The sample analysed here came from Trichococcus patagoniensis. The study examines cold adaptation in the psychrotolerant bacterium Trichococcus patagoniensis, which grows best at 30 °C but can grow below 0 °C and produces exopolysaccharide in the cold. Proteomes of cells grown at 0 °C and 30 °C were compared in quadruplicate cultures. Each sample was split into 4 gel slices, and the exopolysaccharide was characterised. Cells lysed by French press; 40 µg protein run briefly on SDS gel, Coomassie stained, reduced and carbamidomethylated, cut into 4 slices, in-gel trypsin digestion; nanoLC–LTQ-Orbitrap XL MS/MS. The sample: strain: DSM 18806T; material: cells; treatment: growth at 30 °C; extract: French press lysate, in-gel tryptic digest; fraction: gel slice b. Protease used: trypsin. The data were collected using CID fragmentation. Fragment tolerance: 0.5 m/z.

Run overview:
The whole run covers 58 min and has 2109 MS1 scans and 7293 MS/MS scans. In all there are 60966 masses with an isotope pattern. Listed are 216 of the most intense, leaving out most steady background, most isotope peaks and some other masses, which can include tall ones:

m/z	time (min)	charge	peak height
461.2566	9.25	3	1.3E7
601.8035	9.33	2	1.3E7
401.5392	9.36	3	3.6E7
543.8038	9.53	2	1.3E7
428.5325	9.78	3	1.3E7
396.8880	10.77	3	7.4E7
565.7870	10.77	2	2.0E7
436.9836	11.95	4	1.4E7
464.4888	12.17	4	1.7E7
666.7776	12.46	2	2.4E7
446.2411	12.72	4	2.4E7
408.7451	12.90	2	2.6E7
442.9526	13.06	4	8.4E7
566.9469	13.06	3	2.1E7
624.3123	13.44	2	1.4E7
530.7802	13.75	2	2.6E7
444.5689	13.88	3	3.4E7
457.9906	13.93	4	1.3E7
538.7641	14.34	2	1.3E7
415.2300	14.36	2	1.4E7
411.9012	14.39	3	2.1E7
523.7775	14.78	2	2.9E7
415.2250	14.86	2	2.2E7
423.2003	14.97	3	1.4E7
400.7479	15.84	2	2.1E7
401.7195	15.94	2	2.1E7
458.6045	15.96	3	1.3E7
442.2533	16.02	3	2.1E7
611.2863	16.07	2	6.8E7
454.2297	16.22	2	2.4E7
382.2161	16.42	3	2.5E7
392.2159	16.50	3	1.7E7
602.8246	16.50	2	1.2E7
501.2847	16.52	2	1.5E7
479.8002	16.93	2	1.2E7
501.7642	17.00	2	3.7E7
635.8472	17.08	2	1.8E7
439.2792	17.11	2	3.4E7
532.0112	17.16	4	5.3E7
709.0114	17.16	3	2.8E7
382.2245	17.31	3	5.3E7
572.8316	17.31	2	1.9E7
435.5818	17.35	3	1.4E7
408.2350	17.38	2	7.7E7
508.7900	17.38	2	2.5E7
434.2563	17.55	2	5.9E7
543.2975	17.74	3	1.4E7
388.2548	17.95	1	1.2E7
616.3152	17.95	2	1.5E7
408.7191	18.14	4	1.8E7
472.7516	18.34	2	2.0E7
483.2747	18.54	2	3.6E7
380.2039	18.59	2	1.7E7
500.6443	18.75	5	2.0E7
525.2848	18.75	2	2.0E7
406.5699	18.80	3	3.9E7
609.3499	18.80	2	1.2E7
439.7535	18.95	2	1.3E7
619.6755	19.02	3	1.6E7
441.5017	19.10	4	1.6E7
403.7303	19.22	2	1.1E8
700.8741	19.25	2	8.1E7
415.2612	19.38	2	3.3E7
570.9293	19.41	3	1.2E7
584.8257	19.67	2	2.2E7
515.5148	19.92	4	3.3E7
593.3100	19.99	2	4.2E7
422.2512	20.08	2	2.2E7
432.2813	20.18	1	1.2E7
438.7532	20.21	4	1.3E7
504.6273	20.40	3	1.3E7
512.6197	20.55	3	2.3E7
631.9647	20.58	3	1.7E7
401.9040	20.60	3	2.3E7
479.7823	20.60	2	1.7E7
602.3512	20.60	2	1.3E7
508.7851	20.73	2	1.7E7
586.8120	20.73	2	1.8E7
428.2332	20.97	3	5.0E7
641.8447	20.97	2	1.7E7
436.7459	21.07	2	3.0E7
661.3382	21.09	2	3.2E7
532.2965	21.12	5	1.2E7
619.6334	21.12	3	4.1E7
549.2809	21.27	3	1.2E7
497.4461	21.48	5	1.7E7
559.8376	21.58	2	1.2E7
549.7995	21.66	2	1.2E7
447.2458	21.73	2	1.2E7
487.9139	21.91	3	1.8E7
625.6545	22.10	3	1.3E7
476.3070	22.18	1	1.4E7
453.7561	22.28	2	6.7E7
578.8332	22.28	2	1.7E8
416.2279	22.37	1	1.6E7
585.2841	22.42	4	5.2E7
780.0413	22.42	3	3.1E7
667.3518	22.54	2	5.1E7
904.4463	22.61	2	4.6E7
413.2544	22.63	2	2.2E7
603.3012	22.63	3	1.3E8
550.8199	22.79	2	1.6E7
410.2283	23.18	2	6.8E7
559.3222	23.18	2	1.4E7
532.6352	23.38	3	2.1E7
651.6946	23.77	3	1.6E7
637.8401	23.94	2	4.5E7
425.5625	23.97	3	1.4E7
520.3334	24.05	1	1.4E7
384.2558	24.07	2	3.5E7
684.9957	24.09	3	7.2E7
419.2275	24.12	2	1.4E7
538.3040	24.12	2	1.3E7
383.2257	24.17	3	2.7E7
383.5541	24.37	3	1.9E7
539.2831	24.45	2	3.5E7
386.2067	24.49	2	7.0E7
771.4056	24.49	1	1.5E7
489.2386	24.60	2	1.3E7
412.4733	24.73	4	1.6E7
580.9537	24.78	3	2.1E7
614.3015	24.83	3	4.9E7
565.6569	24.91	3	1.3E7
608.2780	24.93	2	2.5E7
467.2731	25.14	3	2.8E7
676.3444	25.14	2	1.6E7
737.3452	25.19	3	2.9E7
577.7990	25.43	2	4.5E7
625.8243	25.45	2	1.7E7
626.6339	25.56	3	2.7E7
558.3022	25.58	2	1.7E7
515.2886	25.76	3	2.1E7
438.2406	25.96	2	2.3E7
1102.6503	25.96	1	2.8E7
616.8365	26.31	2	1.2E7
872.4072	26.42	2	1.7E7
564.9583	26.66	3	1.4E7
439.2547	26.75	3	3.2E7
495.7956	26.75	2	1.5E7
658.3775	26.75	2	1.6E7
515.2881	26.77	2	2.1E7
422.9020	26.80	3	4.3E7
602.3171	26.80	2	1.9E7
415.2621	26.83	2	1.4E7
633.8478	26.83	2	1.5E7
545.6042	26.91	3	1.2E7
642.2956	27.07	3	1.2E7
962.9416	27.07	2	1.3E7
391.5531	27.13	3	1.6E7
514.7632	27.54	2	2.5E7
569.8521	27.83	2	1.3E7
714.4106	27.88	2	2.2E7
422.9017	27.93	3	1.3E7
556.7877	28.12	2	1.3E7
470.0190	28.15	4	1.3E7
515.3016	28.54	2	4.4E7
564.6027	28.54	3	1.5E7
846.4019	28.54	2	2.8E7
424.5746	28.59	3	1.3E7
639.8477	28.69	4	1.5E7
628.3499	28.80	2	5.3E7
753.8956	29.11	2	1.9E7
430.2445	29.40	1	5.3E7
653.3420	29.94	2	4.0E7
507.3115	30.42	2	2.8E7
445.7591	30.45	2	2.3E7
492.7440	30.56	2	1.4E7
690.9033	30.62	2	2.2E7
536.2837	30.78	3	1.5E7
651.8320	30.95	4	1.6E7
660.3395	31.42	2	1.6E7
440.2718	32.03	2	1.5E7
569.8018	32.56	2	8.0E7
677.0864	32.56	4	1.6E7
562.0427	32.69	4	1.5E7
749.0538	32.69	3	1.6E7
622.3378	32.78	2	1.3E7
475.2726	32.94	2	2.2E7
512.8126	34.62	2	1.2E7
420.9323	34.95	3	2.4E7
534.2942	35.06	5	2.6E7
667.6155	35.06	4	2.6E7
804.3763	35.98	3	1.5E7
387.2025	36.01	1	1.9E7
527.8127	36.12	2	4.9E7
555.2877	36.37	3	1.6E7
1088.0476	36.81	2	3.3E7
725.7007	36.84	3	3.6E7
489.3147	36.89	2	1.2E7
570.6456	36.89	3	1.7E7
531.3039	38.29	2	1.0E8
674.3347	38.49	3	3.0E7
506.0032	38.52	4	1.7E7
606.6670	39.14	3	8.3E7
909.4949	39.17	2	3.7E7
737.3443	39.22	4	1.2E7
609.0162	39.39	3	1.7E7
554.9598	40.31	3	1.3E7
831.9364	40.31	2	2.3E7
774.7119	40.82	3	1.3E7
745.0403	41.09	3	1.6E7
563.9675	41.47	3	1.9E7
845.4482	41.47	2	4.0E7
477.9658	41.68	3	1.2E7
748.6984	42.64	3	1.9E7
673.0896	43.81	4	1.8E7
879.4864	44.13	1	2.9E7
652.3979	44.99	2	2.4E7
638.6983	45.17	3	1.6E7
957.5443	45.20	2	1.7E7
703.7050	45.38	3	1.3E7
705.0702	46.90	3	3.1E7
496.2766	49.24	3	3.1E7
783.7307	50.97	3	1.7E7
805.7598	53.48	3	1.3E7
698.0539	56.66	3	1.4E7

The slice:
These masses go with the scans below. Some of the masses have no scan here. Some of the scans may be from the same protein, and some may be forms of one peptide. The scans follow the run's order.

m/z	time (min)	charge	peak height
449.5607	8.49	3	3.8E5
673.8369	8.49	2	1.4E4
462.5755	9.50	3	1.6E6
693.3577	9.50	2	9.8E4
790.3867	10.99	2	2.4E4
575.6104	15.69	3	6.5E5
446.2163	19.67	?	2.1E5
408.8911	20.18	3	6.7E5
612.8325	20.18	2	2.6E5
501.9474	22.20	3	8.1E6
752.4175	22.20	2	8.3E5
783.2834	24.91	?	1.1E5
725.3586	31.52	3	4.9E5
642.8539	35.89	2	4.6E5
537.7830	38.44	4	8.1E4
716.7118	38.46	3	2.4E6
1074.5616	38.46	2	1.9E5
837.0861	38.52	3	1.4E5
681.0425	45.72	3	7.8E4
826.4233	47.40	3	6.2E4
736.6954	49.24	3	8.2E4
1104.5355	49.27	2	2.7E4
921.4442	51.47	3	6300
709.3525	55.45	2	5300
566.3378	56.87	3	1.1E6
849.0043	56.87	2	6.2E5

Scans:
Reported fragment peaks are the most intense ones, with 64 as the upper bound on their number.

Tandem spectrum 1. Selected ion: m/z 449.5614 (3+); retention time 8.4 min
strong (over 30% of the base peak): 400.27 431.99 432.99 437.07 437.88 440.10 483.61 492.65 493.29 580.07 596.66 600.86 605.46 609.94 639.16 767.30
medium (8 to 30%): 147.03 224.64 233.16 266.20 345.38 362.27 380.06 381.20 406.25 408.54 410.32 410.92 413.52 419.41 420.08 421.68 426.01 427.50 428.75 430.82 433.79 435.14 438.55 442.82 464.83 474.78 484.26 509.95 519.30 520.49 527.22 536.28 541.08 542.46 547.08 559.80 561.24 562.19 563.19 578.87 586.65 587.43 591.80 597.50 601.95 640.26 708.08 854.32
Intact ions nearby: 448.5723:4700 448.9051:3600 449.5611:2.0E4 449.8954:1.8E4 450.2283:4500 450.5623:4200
Peak assignments: 147.03 is y1+; 266.20 is b2+; 380.06 is b3+; 427.50 is y7++; 483.61 is b8++; 493.29 is b4+; 519.30 is b9++; 541.08 is y9++; 580.07 is b5+; 600.86 is b10++; 605.46 is y10++; 639.16 is y5+; 640.26 is y5+ M+1; 767.30 is y6+; 854.32 is y7+
Suggested sequence: HQNISKEEAYK (almost certain, 99%)
From: Oligopeptide transport system ATP-binding protein (C8U37_10837, A0A2T5IKZ8)

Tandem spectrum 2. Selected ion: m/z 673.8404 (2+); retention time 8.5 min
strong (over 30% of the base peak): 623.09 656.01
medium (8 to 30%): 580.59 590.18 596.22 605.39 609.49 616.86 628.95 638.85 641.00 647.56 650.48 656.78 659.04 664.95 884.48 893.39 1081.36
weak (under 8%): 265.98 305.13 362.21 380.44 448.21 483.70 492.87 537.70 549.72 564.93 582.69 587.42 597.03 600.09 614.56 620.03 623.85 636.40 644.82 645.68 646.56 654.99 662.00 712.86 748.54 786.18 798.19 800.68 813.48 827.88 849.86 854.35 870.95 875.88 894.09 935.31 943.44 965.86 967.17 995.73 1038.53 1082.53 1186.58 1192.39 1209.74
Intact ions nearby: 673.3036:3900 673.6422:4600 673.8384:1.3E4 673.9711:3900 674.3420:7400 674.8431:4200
The same neutral mass as scan 1, in a different charge state and at about the same time. Recurring here: scan 1's b2+, y5+, y7+ and y10++.
Peak assignments: 265.98 is b2+; 596.22 is y10-H2O++; 605.39 is y10++; 638.85 is y5+; 664.95 is precursor-H2O++; 854.35 is y7+; 1081.36 is y9+; 1082.53 is y9+ M+1; 1192.39 is y10-NH3+
Suggested sequence: HQNISKEEAYK (almost certain, 99%)
From: Oligopeptide transport system ATP-binding protein (C8U37_10837, A0A2T5IKZ8)

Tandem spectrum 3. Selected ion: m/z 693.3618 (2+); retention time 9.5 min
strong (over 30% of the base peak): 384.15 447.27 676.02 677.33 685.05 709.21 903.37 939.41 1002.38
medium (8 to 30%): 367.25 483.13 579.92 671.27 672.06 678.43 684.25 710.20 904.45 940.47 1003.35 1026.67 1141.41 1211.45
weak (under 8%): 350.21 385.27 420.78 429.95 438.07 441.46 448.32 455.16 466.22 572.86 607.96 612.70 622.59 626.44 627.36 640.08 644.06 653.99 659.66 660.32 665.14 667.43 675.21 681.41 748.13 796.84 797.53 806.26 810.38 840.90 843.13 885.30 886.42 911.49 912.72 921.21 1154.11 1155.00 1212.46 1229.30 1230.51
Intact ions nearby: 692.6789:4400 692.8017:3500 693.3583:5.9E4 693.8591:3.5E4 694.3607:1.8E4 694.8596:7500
Peak assignments: 367.25 is b3-NH3+; 384.15 is b3+; 385.27 is b3+ M+1; 447.27 is y4+; 448.32 is y4+ M+1; 455.16 is a4+; 466.22 is b4-NH3+; 483.13 is b4+; 579.92 is y10++; 660.32 is y6-NH3+; 677.33 is y6+; 678.43 is y6+ M+1; 684.25 is precursor-H2O++; 709.21 is b6+; 710.20 is b6+ M+1; 806.26 is y7+; 810.38 is b7+; 885.30 is y8-H2O+; 903.37 is y8+; 904.45 is y8+ M+1; 939.41 is b8+; 940.47 is b8+ M+1; 1002.38 is y9+; 1003.35 is y9+ M+1; 1026.67 is b9+; 1141.41 is y10-NH3+; 1211.45 is b11+; 1212.46 is b11+ M+1
Suggested sequence: VQRVPETESQGR (almost certain, 99%)
From: Peptide chain release factor 1 (prfA, A0A2T5IN49)

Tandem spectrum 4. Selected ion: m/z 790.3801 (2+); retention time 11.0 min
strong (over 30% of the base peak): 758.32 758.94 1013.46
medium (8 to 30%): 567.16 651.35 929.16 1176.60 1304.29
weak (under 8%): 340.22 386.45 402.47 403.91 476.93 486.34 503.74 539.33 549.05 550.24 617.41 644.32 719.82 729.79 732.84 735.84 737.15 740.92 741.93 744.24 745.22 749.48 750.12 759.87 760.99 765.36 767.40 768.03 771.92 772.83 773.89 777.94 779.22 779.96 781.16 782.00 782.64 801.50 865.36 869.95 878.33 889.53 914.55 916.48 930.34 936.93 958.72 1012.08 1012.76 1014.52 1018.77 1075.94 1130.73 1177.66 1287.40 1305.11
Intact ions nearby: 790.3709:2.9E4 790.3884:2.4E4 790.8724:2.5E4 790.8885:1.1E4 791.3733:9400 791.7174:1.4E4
Peak assignments: 539.33 is a4+; 549.05 is b4-H2O+; 567.16 is b4+; 651.35 is y6+; 779.22 is y7+; 929.16 is b7+; 930.34 is b7+ M+1; 1013.46 is y9+; 1014.52 is y9+ M+1; 1176.60 is y10+; 1177.66 is y10+ M+1; 1304.29 is y11+; 1305.11 is y11+ M+1
Suggested sequence: M[+15.9949]KQYPHQFSGGQR (almost certain, 99%)
From: Oligopeptide transport system ATP-binding protein (C8U37_10837, A0A2T5IKZ8)

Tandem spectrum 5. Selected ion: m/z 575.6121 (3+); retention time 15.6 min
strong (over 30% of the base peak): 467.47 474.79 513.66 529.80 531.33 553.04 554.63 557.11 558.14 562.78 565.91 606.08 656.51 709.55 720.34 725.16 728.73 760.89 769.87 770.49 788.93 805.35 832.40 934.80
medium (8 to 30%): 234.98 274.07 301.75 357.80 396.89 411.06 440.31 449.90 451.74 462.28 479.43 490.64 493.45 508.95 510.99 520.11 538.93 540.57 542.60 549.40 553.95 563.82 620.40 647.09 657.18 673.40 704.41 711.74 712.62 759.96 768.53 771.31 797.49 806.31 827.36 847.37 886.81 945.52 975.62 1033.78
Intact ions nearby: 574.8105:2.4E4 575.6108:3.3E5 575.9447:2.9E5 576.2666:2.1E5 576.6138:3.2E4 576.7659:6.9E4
Peak assignments: nothing assigned
Suggested sequence: unassigned

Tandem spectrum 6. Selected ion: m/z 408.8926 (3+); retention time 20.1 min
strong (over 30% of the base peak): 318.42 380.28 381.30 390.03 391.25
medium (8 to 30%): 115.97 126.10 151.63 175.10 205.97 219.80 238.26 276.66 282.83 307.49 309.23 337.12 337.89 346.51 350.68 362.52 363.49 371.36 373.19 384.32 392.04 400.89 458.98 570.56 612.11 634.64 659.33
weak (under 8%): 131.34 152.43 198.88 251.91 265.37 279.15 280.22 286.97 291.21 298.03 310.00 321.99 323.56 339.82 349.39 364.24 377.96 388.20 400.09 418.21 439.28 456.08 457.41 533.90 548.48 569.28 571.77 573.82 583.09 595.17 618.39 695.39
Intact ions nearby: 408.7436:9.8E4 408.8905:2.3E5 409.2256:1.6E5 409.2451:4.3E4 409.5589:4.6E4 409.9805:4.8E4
Peak assignments: 175.10 is y1+; 276.66 is y4++; 337.12 is b7++; 388.20 is b4+
Suggested sequence: KSDGATLYITR (highly likely, 90%)
From: Arginine--tRNA ligase (argS, A0A2T5IM40)

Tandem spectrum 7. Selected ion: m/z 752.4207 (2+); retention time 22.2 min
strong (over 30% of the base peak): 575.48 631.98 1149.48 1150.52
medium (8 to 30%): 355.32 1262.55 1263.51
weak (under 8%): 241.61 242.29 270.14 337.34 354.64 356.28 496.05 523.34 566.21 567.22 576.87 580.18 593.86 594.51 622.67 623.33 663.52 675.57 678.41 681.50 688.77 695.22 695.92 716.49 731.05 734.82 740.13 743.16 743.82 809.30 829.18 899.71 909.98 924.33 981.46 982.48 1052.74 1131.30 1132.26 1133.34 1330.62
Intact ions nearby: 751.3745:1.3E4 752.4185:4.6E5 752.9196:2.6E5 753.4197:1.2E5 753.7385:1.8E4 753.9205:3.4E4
Peak assignments: 337.34 is b3-H2O+; 355.32 is b3+; 356.28 is b3+ M+1; 566.21 is y11-H2O++; 575.48 is y11++; 631.98 is y12++; 695.22 is y6+; 695.92 is y13++; 924.33 is y8+; 981.46 is y9+; 982.48 is y9+ M+1; 1131.30 is y11-H2O+; 1149.48 is y11+; 1150.52 is y11+ M+1; 1262.55 is y12+
Suggested sequence: LKIPAGTQTGTNFR (almost certain, 99%)
From: Chaperone protein DnaJ (dnaJ, A0A2T5ILN7)

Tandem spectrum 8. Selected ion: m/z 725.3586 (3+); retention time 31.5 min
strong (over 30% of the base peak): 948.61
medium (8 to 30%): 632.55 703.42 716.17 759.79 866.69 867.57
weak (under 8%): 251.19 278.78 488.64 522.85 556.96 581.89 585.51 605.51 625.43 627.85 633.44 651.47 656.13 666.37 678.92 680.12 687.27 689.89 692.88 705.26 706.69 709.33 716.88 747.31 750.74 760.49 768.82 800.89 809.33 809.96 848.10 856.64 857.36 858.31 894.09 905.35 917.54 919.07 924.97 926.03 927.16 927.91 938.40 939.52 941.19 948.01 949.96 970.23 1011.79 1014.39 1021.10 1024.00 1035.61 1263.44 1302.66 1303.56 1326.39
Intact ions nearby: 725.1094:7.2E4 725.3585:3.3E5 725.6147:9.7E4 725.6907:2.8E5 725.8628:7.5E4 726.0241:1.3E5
Peak assignments: 556.96 is b4+; 632.55 is y17+++; 656.13 is b5+; 703.42 is y13++; 747.31 is y6+; 759.79 is y14++; 809.33 is y15++; 866.69 is y16++; 948.61 is y17++; 1014.39 is b18++; 1326.39 is b12+
Suggested sequence: DYYDVLGVSKDATDDEIKK (almost certain, 99%)
From: Chaperone protein DnaJ (dnaJ, A0A2T5ILN7)

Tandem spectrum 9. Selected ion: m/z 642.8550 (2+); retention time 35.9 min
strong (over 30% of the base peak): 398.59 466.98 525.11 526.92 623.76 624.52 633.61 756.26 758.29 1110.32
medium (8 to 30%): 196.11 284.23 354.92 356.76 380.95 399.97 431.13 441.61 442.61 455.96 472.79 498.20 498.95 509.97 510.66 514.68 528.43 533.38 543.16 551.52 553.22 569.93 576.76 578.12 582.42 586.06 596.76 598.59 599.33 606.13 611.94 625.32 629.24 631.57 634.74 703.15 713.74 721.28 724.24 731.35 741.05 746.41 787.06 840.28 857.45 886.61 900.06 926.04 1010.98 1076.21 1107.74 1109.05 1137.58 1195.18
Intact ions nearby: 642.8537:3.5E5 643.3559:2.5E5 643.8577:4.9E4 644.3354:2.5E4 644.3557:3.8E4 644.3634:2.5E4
Peak assignments: 399.97 is a4+; 498.20 is y4+; 509.97 is b5-NH3+; 526.92 is b5+; 586.06 is y10++; 629.24 is y5+; 633.61 is precursor-H2O++; 758.29 is y6+; 787.06 is b7+; 840.28 is y7-NH3+; 857.45 is y7+; 1110.32 is b10+
Suggested sequence: LADQVEMPILR (almost certain, 98%)
From: Putative transcriptional regulator (C8U37_1332, A0A2T5I7Z6)

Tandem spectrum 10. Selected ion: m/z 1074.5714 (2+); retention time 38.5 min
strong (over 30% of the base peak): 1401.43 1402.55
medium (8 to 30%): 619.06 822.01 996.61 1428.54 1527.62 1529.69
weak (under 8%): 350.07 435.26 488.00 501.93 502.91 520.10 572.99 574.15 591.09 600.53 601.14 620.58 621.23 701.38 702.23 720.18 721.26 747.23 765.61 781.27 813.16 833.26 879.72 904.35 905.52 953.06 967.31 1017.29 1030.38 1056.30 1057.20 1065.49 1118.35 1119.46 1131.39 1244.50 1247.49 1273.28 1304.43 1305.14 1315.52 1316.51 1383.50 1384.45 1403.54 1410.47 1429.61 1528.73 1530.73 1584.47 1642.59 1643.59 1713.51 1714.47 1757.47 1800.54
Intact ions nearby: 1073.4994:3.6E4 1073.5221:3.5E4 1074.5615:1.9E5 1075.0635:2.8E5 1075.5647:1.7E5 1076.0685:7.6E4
Peak assignments: 488.00 is b5-H2O+; 591.09 is a6+; 601.14 is b6-H2O+; 619.06 is b6+; 621.23 is y7+; 701.38 is y15++; 720.18 is y8+; 721.26 is y8+ M+1; 747.23 is b7+; 822.01 is y17++; 833.26 is y9+; 904.35 is y10+; 905.52 is y10+ M+1; 996.61 is y20++; 1030.38 is b10+; 1065.49 is precursor-H2O++; 1118.35 is y12+; 1119.46 is y12+ M+1; 1131.39 is b11+; 1244.50 is b12+; 1304.43 is y14+; 1315.52 is b13+; 1316.51 is b13+ M+1; 1383.50 is y15-H2O+; 1401.43 is y15+; 1402.55 is y15+ M+1; 1428.54 is b14+; 1429.61 is b14+ M+1; 1527.62 is b15+; 1528.73 is b15+ M+1; 1529.69 is y16+; 1530.73 is y16+ M+1; 1642.59 is y17+; 1643.59 is y17+ M+1
Suggested sequence: GVSFDLKPGETLAIVGESGSGK (almost certain, 99%)
From: Oligopeptide transport system ATP-binding protein (C8U37_10837, A0A2T5IKZ8)

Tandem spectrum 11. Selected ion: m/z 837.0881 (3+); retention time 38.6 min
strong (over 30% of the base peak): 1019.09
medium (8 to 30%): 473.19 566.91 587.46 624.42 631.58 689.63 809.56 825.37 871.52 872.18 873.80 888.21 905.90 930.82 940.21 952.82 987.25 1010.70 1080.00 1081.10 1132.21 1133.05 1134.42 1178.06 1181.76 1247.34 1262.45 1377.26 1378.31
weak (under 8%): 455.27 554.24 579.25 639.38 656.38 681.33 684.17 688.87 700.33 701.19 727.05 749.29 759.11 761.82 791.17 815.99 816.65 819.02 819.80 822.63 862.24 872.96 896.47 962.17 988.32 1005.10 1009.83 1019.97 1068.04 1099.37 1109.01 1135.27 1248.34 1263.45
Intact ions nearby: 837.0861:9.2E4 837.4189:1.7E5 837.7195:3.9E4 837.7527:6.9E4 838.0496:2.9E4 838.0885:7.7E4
Peak assignments: 473.19 is y4+; 624.42 is y11++; 631.58 is b11++; 689.63 is b12++; 700.33 is y6+; 727.05 is b7+; 761.82 is y13++; 888.21 is y8+; 952.82 is b17-H2O++; 987.25 is b9+; 988.32 is b9+ M+1; 1019.09 is b18++; 1132.21 is y10+; 1133.05 is y10+ M+1; 1134.42 is b10+; 1135.27 is b10+ M+1; 1181.76 is b21++; 1247.34 is y11+; 1248.34 is y11+ M+1; 1262.45 is b11+; 1263.45 is b11+ M+1; 1377.26 is b12+
Suggested sequence: IRGSEIAM[+15.9949]IFQDPM[+15.9949]TSLNPTQK (almost certain, 99%)
From: Oligopeptide transport system ATP-binding protein (C8U37_10837, A0A2T5IKZ8)

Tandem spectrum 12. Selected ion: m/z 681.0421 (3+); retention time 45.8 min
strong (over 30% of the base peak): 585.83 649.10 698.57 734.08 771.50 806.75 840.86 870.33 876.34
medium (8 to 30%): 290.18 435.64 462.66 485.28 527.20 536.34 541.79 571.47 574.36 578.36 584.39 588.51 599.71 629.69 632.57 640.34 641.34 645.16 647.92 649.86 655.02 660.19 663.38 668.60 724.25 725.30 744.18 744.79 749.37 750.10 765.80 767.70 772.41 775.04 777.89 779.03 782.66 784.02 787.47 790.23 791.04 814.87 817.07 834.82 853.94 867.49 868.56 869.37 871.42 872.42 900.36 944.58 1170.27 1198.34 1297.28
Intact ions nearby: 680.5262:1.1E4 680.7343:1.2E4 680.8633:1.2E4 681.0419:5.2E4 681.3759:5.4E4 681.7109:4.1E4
Peak assignments: 290.18 is y2+; 571.47 is b10++; 574.36 is y5+; 599.71 is b11++; 640.34 is b12-H2O++; 645.16 is y6+; 649.10 is b12++; 698.57 is b13++; 734.08 is b14++; 744.18 is y7+; 840.86 is b16++; 867.49 is b17-H2O++; 870.33 is y16++; 876.34 is b17++; 900.36 is y9+
Suggested sequence: TSIIFITHDLGVVANVADR (almost certain, 99%)
From: Oligopeptide transport system ATP-binding protein (C8U37_10837, A0A2T5IKZ8)

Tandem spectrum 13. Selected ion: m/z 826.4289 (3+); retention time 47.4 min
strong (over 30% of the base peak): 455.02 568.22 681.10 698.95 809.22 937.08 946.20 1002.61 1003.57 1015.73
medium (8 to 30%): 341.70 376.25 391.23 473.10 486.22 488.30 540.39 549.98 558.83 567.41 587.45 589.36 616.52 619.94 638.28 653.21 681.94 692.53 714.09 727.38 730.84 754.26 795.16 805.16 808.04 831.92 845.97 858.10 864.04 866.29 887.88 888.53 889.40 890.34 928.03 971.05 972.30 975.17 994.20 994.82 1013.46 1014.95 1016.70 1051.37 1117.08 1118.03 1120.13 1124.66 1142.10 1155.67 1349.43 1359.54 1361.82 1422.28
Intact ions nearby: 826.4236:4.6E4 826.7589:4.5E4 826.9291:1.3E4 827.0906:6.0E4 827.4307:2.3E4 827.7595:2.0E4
Compared with scan 11, the neutral mass is about 31.98 Da lighter. The peaks in common include that scan's b7+, y4+ and y8+.
Peak assignments: 376.25 is y3+; 473.10 is y4+; 486.22 is b9++; 558.83 is y10++; 587.45 is y5+; 616.52 is y11++; 638.28 is b6-H2O+; 727.38 is b7+; 754.26 is y13++; 845.97 is b15++; 888.53 is y8+; 937.08 is b17-H2O++; 946.20 is b17++; 994.20 is b18-H2O++; 1051.37 is b19++; 1359.54 is y12+; 1361.82 is b12+
Suggested sequence: IRGSEIAMIFQDPMTSLNPTQK (almost certain, 99%)
From: Oligopeptide transport system ATP-binding protein (C8U37_10837, A0A2T5IKZ8)

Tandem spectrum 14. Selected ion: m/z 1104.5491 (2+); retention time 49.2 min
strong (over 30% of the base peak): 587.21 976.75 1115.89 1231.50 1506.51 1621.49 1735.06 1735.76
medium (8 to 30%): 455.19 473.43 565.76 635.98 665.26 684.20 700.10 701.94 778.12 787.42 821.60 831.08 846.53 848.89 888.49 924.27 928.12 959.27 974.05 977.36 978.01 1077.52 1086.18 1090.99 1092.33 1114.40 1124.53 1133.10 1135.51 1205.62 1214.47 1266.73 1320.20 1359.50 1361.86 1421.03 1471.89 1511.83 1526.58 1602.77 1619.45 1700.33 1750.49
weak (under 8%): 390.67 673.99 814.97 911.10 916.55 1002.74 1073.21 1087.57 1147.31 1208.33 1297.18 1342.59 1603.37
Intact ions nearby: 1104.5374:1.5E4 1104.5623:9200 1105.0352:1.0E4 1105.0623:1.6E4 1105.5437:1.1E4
Against scan 13, the neutral mass is about 269.18 Da lighter. Shared peaks include scan 13's y5+, y8+ and y12+. Moved by the same mass: that scan's b12+ to 1092.33 (b10+ here).
Peak assignments: 455.19 is y4-H2O+; 587.21 is y5+; 673.99 is a7+; 684.20 is b7-H2O+; 700.10 is y6+; 701.94 is b7+; 787.42 is y7+; 831.08 is b8-H2O+; 888.49 is y8+; 911.10 is y16++; 959.27 is b9-H2O+; 977.36 is b9+; 1092.33 is b10+; 1214.47 is y11-NH3+; 1231.50 is y11+; 1320.20 is b12+; 1342.59 is y12-NH3+; 1359.50 is y12+; 1506.51 is y13+; 1603.37 is b15-H2O+; 1619.45 is y14+; 1621.49 is b15+; 1735.76 is b16+; 1750.49 is y15+
Suggested sequence: GSEIAMIFQDPMTSLNPTQK (almost certain, 99%)
From: Oligopeptide transport system ATP-binding protein (C8U37_10837, A0A2T5IKZ8)

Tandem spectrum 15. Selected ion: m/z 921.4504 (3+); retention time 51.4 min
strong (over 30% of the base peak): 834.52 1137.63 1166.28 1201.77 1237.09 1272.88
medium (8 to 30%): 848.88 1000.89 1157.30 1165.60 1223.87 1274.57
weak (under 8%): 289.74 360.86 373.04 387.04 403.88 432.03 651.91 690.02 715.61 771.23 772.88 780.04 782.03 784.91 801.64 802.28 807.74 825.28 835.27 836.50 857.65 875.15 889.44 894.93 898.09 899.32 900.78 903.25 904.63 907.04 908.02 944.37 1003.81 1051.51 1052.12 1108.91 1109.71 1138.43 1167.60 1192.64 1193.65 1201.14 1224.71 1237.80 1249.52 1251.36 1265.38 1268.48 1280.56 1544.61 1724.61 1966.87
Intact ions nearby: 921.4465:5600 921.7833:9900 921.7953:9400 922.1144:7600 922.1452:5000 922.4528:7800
Peak assignments: 432.03 is b5+; 715.61 is y12++; 772.88 is y13++; 801.64 is y22+++; 848.88 is y24+++; 894.93 is y15++; 907.04 is b18++; 944.37 is y16++; 1000.89 is y17++; 1051.51 is y18++; 1108.91 is y19++; 1137.63 is y20++; 1157.30 is y21-H2O++; 1166.28 is y21++; 1192.64 is y22-H2O++; 1201.77 is y22++; 1237.09 is y23++; 1272.88 is y24++; 1544.61 is y13+
Suggested sequence: AFAAAGGDTLVEDDANFFDKVKDAFK (almost certain, 99%)
From: Chaperone protein DnaJ (dnaJ, A0A2T5ILN7)

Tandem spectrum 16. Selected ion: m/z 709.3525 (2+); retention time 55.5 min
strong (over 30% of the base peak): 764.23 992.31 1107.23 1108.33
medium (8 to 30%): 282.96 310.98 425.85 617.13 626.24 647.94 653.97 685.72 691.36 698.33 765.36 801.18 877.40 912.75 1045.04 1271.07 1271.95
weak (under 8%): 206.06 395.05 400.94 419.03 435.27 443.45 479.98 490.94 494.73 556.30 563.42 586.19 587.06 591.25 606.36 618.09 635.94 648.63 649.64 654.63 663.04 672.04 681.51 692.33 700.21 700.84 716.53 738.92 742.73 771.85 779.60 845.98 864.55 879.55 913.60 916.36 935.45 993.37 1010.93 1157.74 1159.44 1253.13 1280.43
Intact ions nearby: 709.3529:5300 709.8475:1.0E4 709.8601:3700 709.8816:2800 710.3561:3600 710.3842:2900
Peak assignments: 282.96 is a2+; 310.98 is b2+; 425.85 is b3+; 617.13 is y5+; 618.09 is y5+ M+1; 653.97 is b5+; 700.21 is precursor-H2O++; 764.23 is y6+; 765.36 is y6+ M+1; 801.18 is b6+; 877.40 is y7+; 916.36 is b7+; 992.31 is y8+; 993.37 is y8+ M+1; 1045.04 is b8+; 1107.23 is y9+; 1108.33 is y9+ M+1
Suggested sequence: FYDDIFDELLK (almost certain, 99%)
From: 6-phospho-beta-glucosidase (C8U37_10492, A0A2T5INP3)

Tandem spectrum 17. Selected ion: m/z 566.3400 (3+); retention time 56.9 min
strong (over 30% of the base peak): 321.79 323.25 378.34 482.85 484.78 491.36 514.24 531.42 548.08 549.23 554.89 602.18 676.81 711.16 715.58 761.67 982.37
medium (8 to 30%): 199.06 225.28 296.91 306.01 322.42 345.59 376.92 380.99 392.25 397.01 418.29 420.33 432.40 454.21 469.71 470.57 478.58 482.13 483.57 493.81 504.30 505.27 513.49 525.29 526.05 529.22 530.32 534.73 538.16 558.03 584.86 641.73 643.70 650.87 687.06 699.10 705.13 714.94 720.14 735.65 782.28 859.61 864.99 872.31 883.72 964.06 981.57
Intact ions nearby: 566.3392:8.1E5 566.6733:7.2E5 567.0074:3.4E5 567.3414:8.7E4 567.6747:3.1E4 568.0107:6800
Peak assignments: 397.01 is b4+; 482.85 is b10-H2O++; 493.81 is y9++; 525.29 is b5+; 548.08 is b11++; 602.18 is y5+; 650.87 is y12++; 676.81 is b13++; 711.16 is b7+; 761.67 is b15++; 782.28 is b8+; 982.37 is b10+
Suggested sequence: LALVQSVATVLQEGLR (almost certain, 99%)
From: Arginine--tRNA ligase (argS, A0A2T5IM40)

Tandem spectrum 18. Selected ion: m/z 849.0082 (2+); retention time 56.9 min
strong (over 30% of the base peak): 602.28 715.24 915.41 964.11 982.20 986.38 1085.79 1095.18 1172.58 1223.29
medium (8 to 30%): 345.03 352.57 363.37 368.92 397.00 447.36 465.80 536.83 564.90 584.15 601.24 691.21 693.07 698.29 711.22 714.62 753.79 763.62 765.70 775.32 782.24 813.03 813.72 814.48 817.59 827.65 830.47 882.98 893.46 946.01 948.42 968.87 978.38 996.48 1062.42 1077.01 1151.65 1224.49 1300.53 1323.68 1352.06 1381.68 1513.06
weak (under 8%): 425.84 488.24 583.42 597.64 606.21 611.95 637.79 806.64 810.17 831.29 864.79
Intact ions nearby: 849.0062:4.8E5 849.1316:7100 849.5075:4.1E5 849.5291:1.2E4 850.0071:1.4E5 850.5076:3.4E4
Same neutral mass as scan 17, in a different charge state and at about the same time. Recurring here: scan 17's b4+, b7+, b8+, b10+ and y5+.
Peak assignments: 345.03 is y3+; 397.00 is b4+; 584.15 is a6+ or y5-H2O+; 602.28 is y5+; 693.07 is b7-H2O+; 698.29 is y6-NH3+; 711.22 is b7+; 715.24 is y6+; 782.24 is b8+; 814.48 is y7+; 915.41 is y8+; 982.20 is b10+; 986.38 is y9+; 1085.79 is y10+; 1172.58 is y11+; 1223.29 is b12+; 1300.53 is y12+; 1381.68 is y13-H2O+ or a14+
Suggested sequence: LALVQSVATVLQEGLR (almost certain, 99%)
From: Arginine--tRNA ligase (argS, A0A2T5IM40)

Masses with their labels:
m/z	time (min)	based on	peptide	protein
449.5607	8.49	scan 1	HQNISKEEAYK	Oligopeptide transport system ATP-binding protein (A0A2T5IKZ8)
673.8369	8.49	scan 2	HQNISKEEAYK	Oligopeptide transport system ATP-binding protein (A0A2T5IKZ8)
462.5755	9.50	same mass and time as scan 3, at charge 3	VQRVPETESQGR	prfA
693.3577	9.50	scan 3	VQRVPETESQGR	prfA
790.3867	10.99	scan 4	M[+15.9949]KQYPHQFSGGQR	Oligopeptide transport system ATP-binding protein (A0A2T5IKZ8)
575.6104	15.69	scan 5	unlabelled	-
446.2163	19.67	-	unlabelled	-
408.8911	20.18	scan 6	KSDGATLYITR	argS
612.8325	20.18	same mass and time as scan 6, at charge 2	KSDGATLYITR	argS
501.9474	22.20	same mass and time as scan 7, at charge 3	LKIPAGTQTGTNFR	dnaJ
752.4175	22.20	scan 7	LKIPAGTQTGTNFR	dnaJ
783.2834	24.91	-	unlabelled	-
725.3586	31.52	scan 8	DYYDVLGVSKDATDDEIKK	dnaJ
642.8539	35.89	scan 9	LADQVEMPILR	Putative transcriptional regulator (A0A2T5I7Z6)
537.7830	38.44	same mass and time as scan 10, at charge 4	GVSFDLKPGETLAIVGESGSGK	Oligopeptide transport system ATP-binding protein (A0A2T5IKZ8)
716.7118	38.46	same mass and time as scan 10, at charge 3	GVSFDLKPGETLAIVGESGSGK	Oligopeptide transport system ATP-binding protein (A0A2T5IKZ8)
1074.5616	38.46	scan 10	GVSFDLKPGETLAIVGESGSGK	Oligopeptide transport system ATP-binding protein (A0A2T5IKZ8)
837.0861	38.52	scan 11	IRGSEIAM[+15.9949]IFQDPM[+15.9949]TSLNPTQK	Oligopeptide transport system ATP-binding protein (A0A2T5IKZ8)
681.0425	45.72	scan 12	TSIIFITHDLGVVANVADR	Oligopeptide transport system ATP-binding protein (A0A2T5IKZ8)
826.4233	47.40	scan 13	IRGSEIAMIFQDPMTSLNPTQK	Oligopeptide transport system ATP-binding protein (A0A2T5IKZ8)
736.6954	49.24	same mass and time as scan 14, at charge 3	GSEIAMIFQDPMTSLNPTQK	Oligopeptide transport system ATP-binding protein (A0A2T5IKZ8)
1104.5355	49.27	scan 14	GSEIAMIFQDPMTSLNPTQK	Oligopeptide transport system ATP-binding protein (A0A2T5IKZ8)
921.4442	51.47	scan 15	AFAAAGGDTLVEDDANFFDKVKDAFK	dnaJ
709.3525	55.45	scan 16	FYDDIFDELLK	6-phospho-beta-glucosidase (A0A2T5INP3)
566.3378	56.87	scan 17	LALVQSVATVLQEGLR	argS
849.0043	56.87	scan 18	LALVQSVATVLQEGLR	argS

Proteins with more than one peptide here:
- Scans 1, 2, 4, 10, 11, 12, 13 and 14: 6 peptides of Oligopeptide transport system ATP-binding protein (C8U37_10837, A0A2T5IKZ8). These scans cover residues 26-47, 87-108, 120-130, 148-160 and 206-224 of its 381 residues.
- Scans 6, 17 and 18: 2 peptides of Arginine--tRNA ligase (argS, A0A2T5IM40). These scans cover residues 300-310 and 540-555 of its 565 residues.
- Scans 7, 8 and 15: 3 peptides of Chaperone protein DnaJ (dnaJ, A0A2T5ILN7). These scans cover residues 5-23, 300-313 and 352-377 of its 380 residues.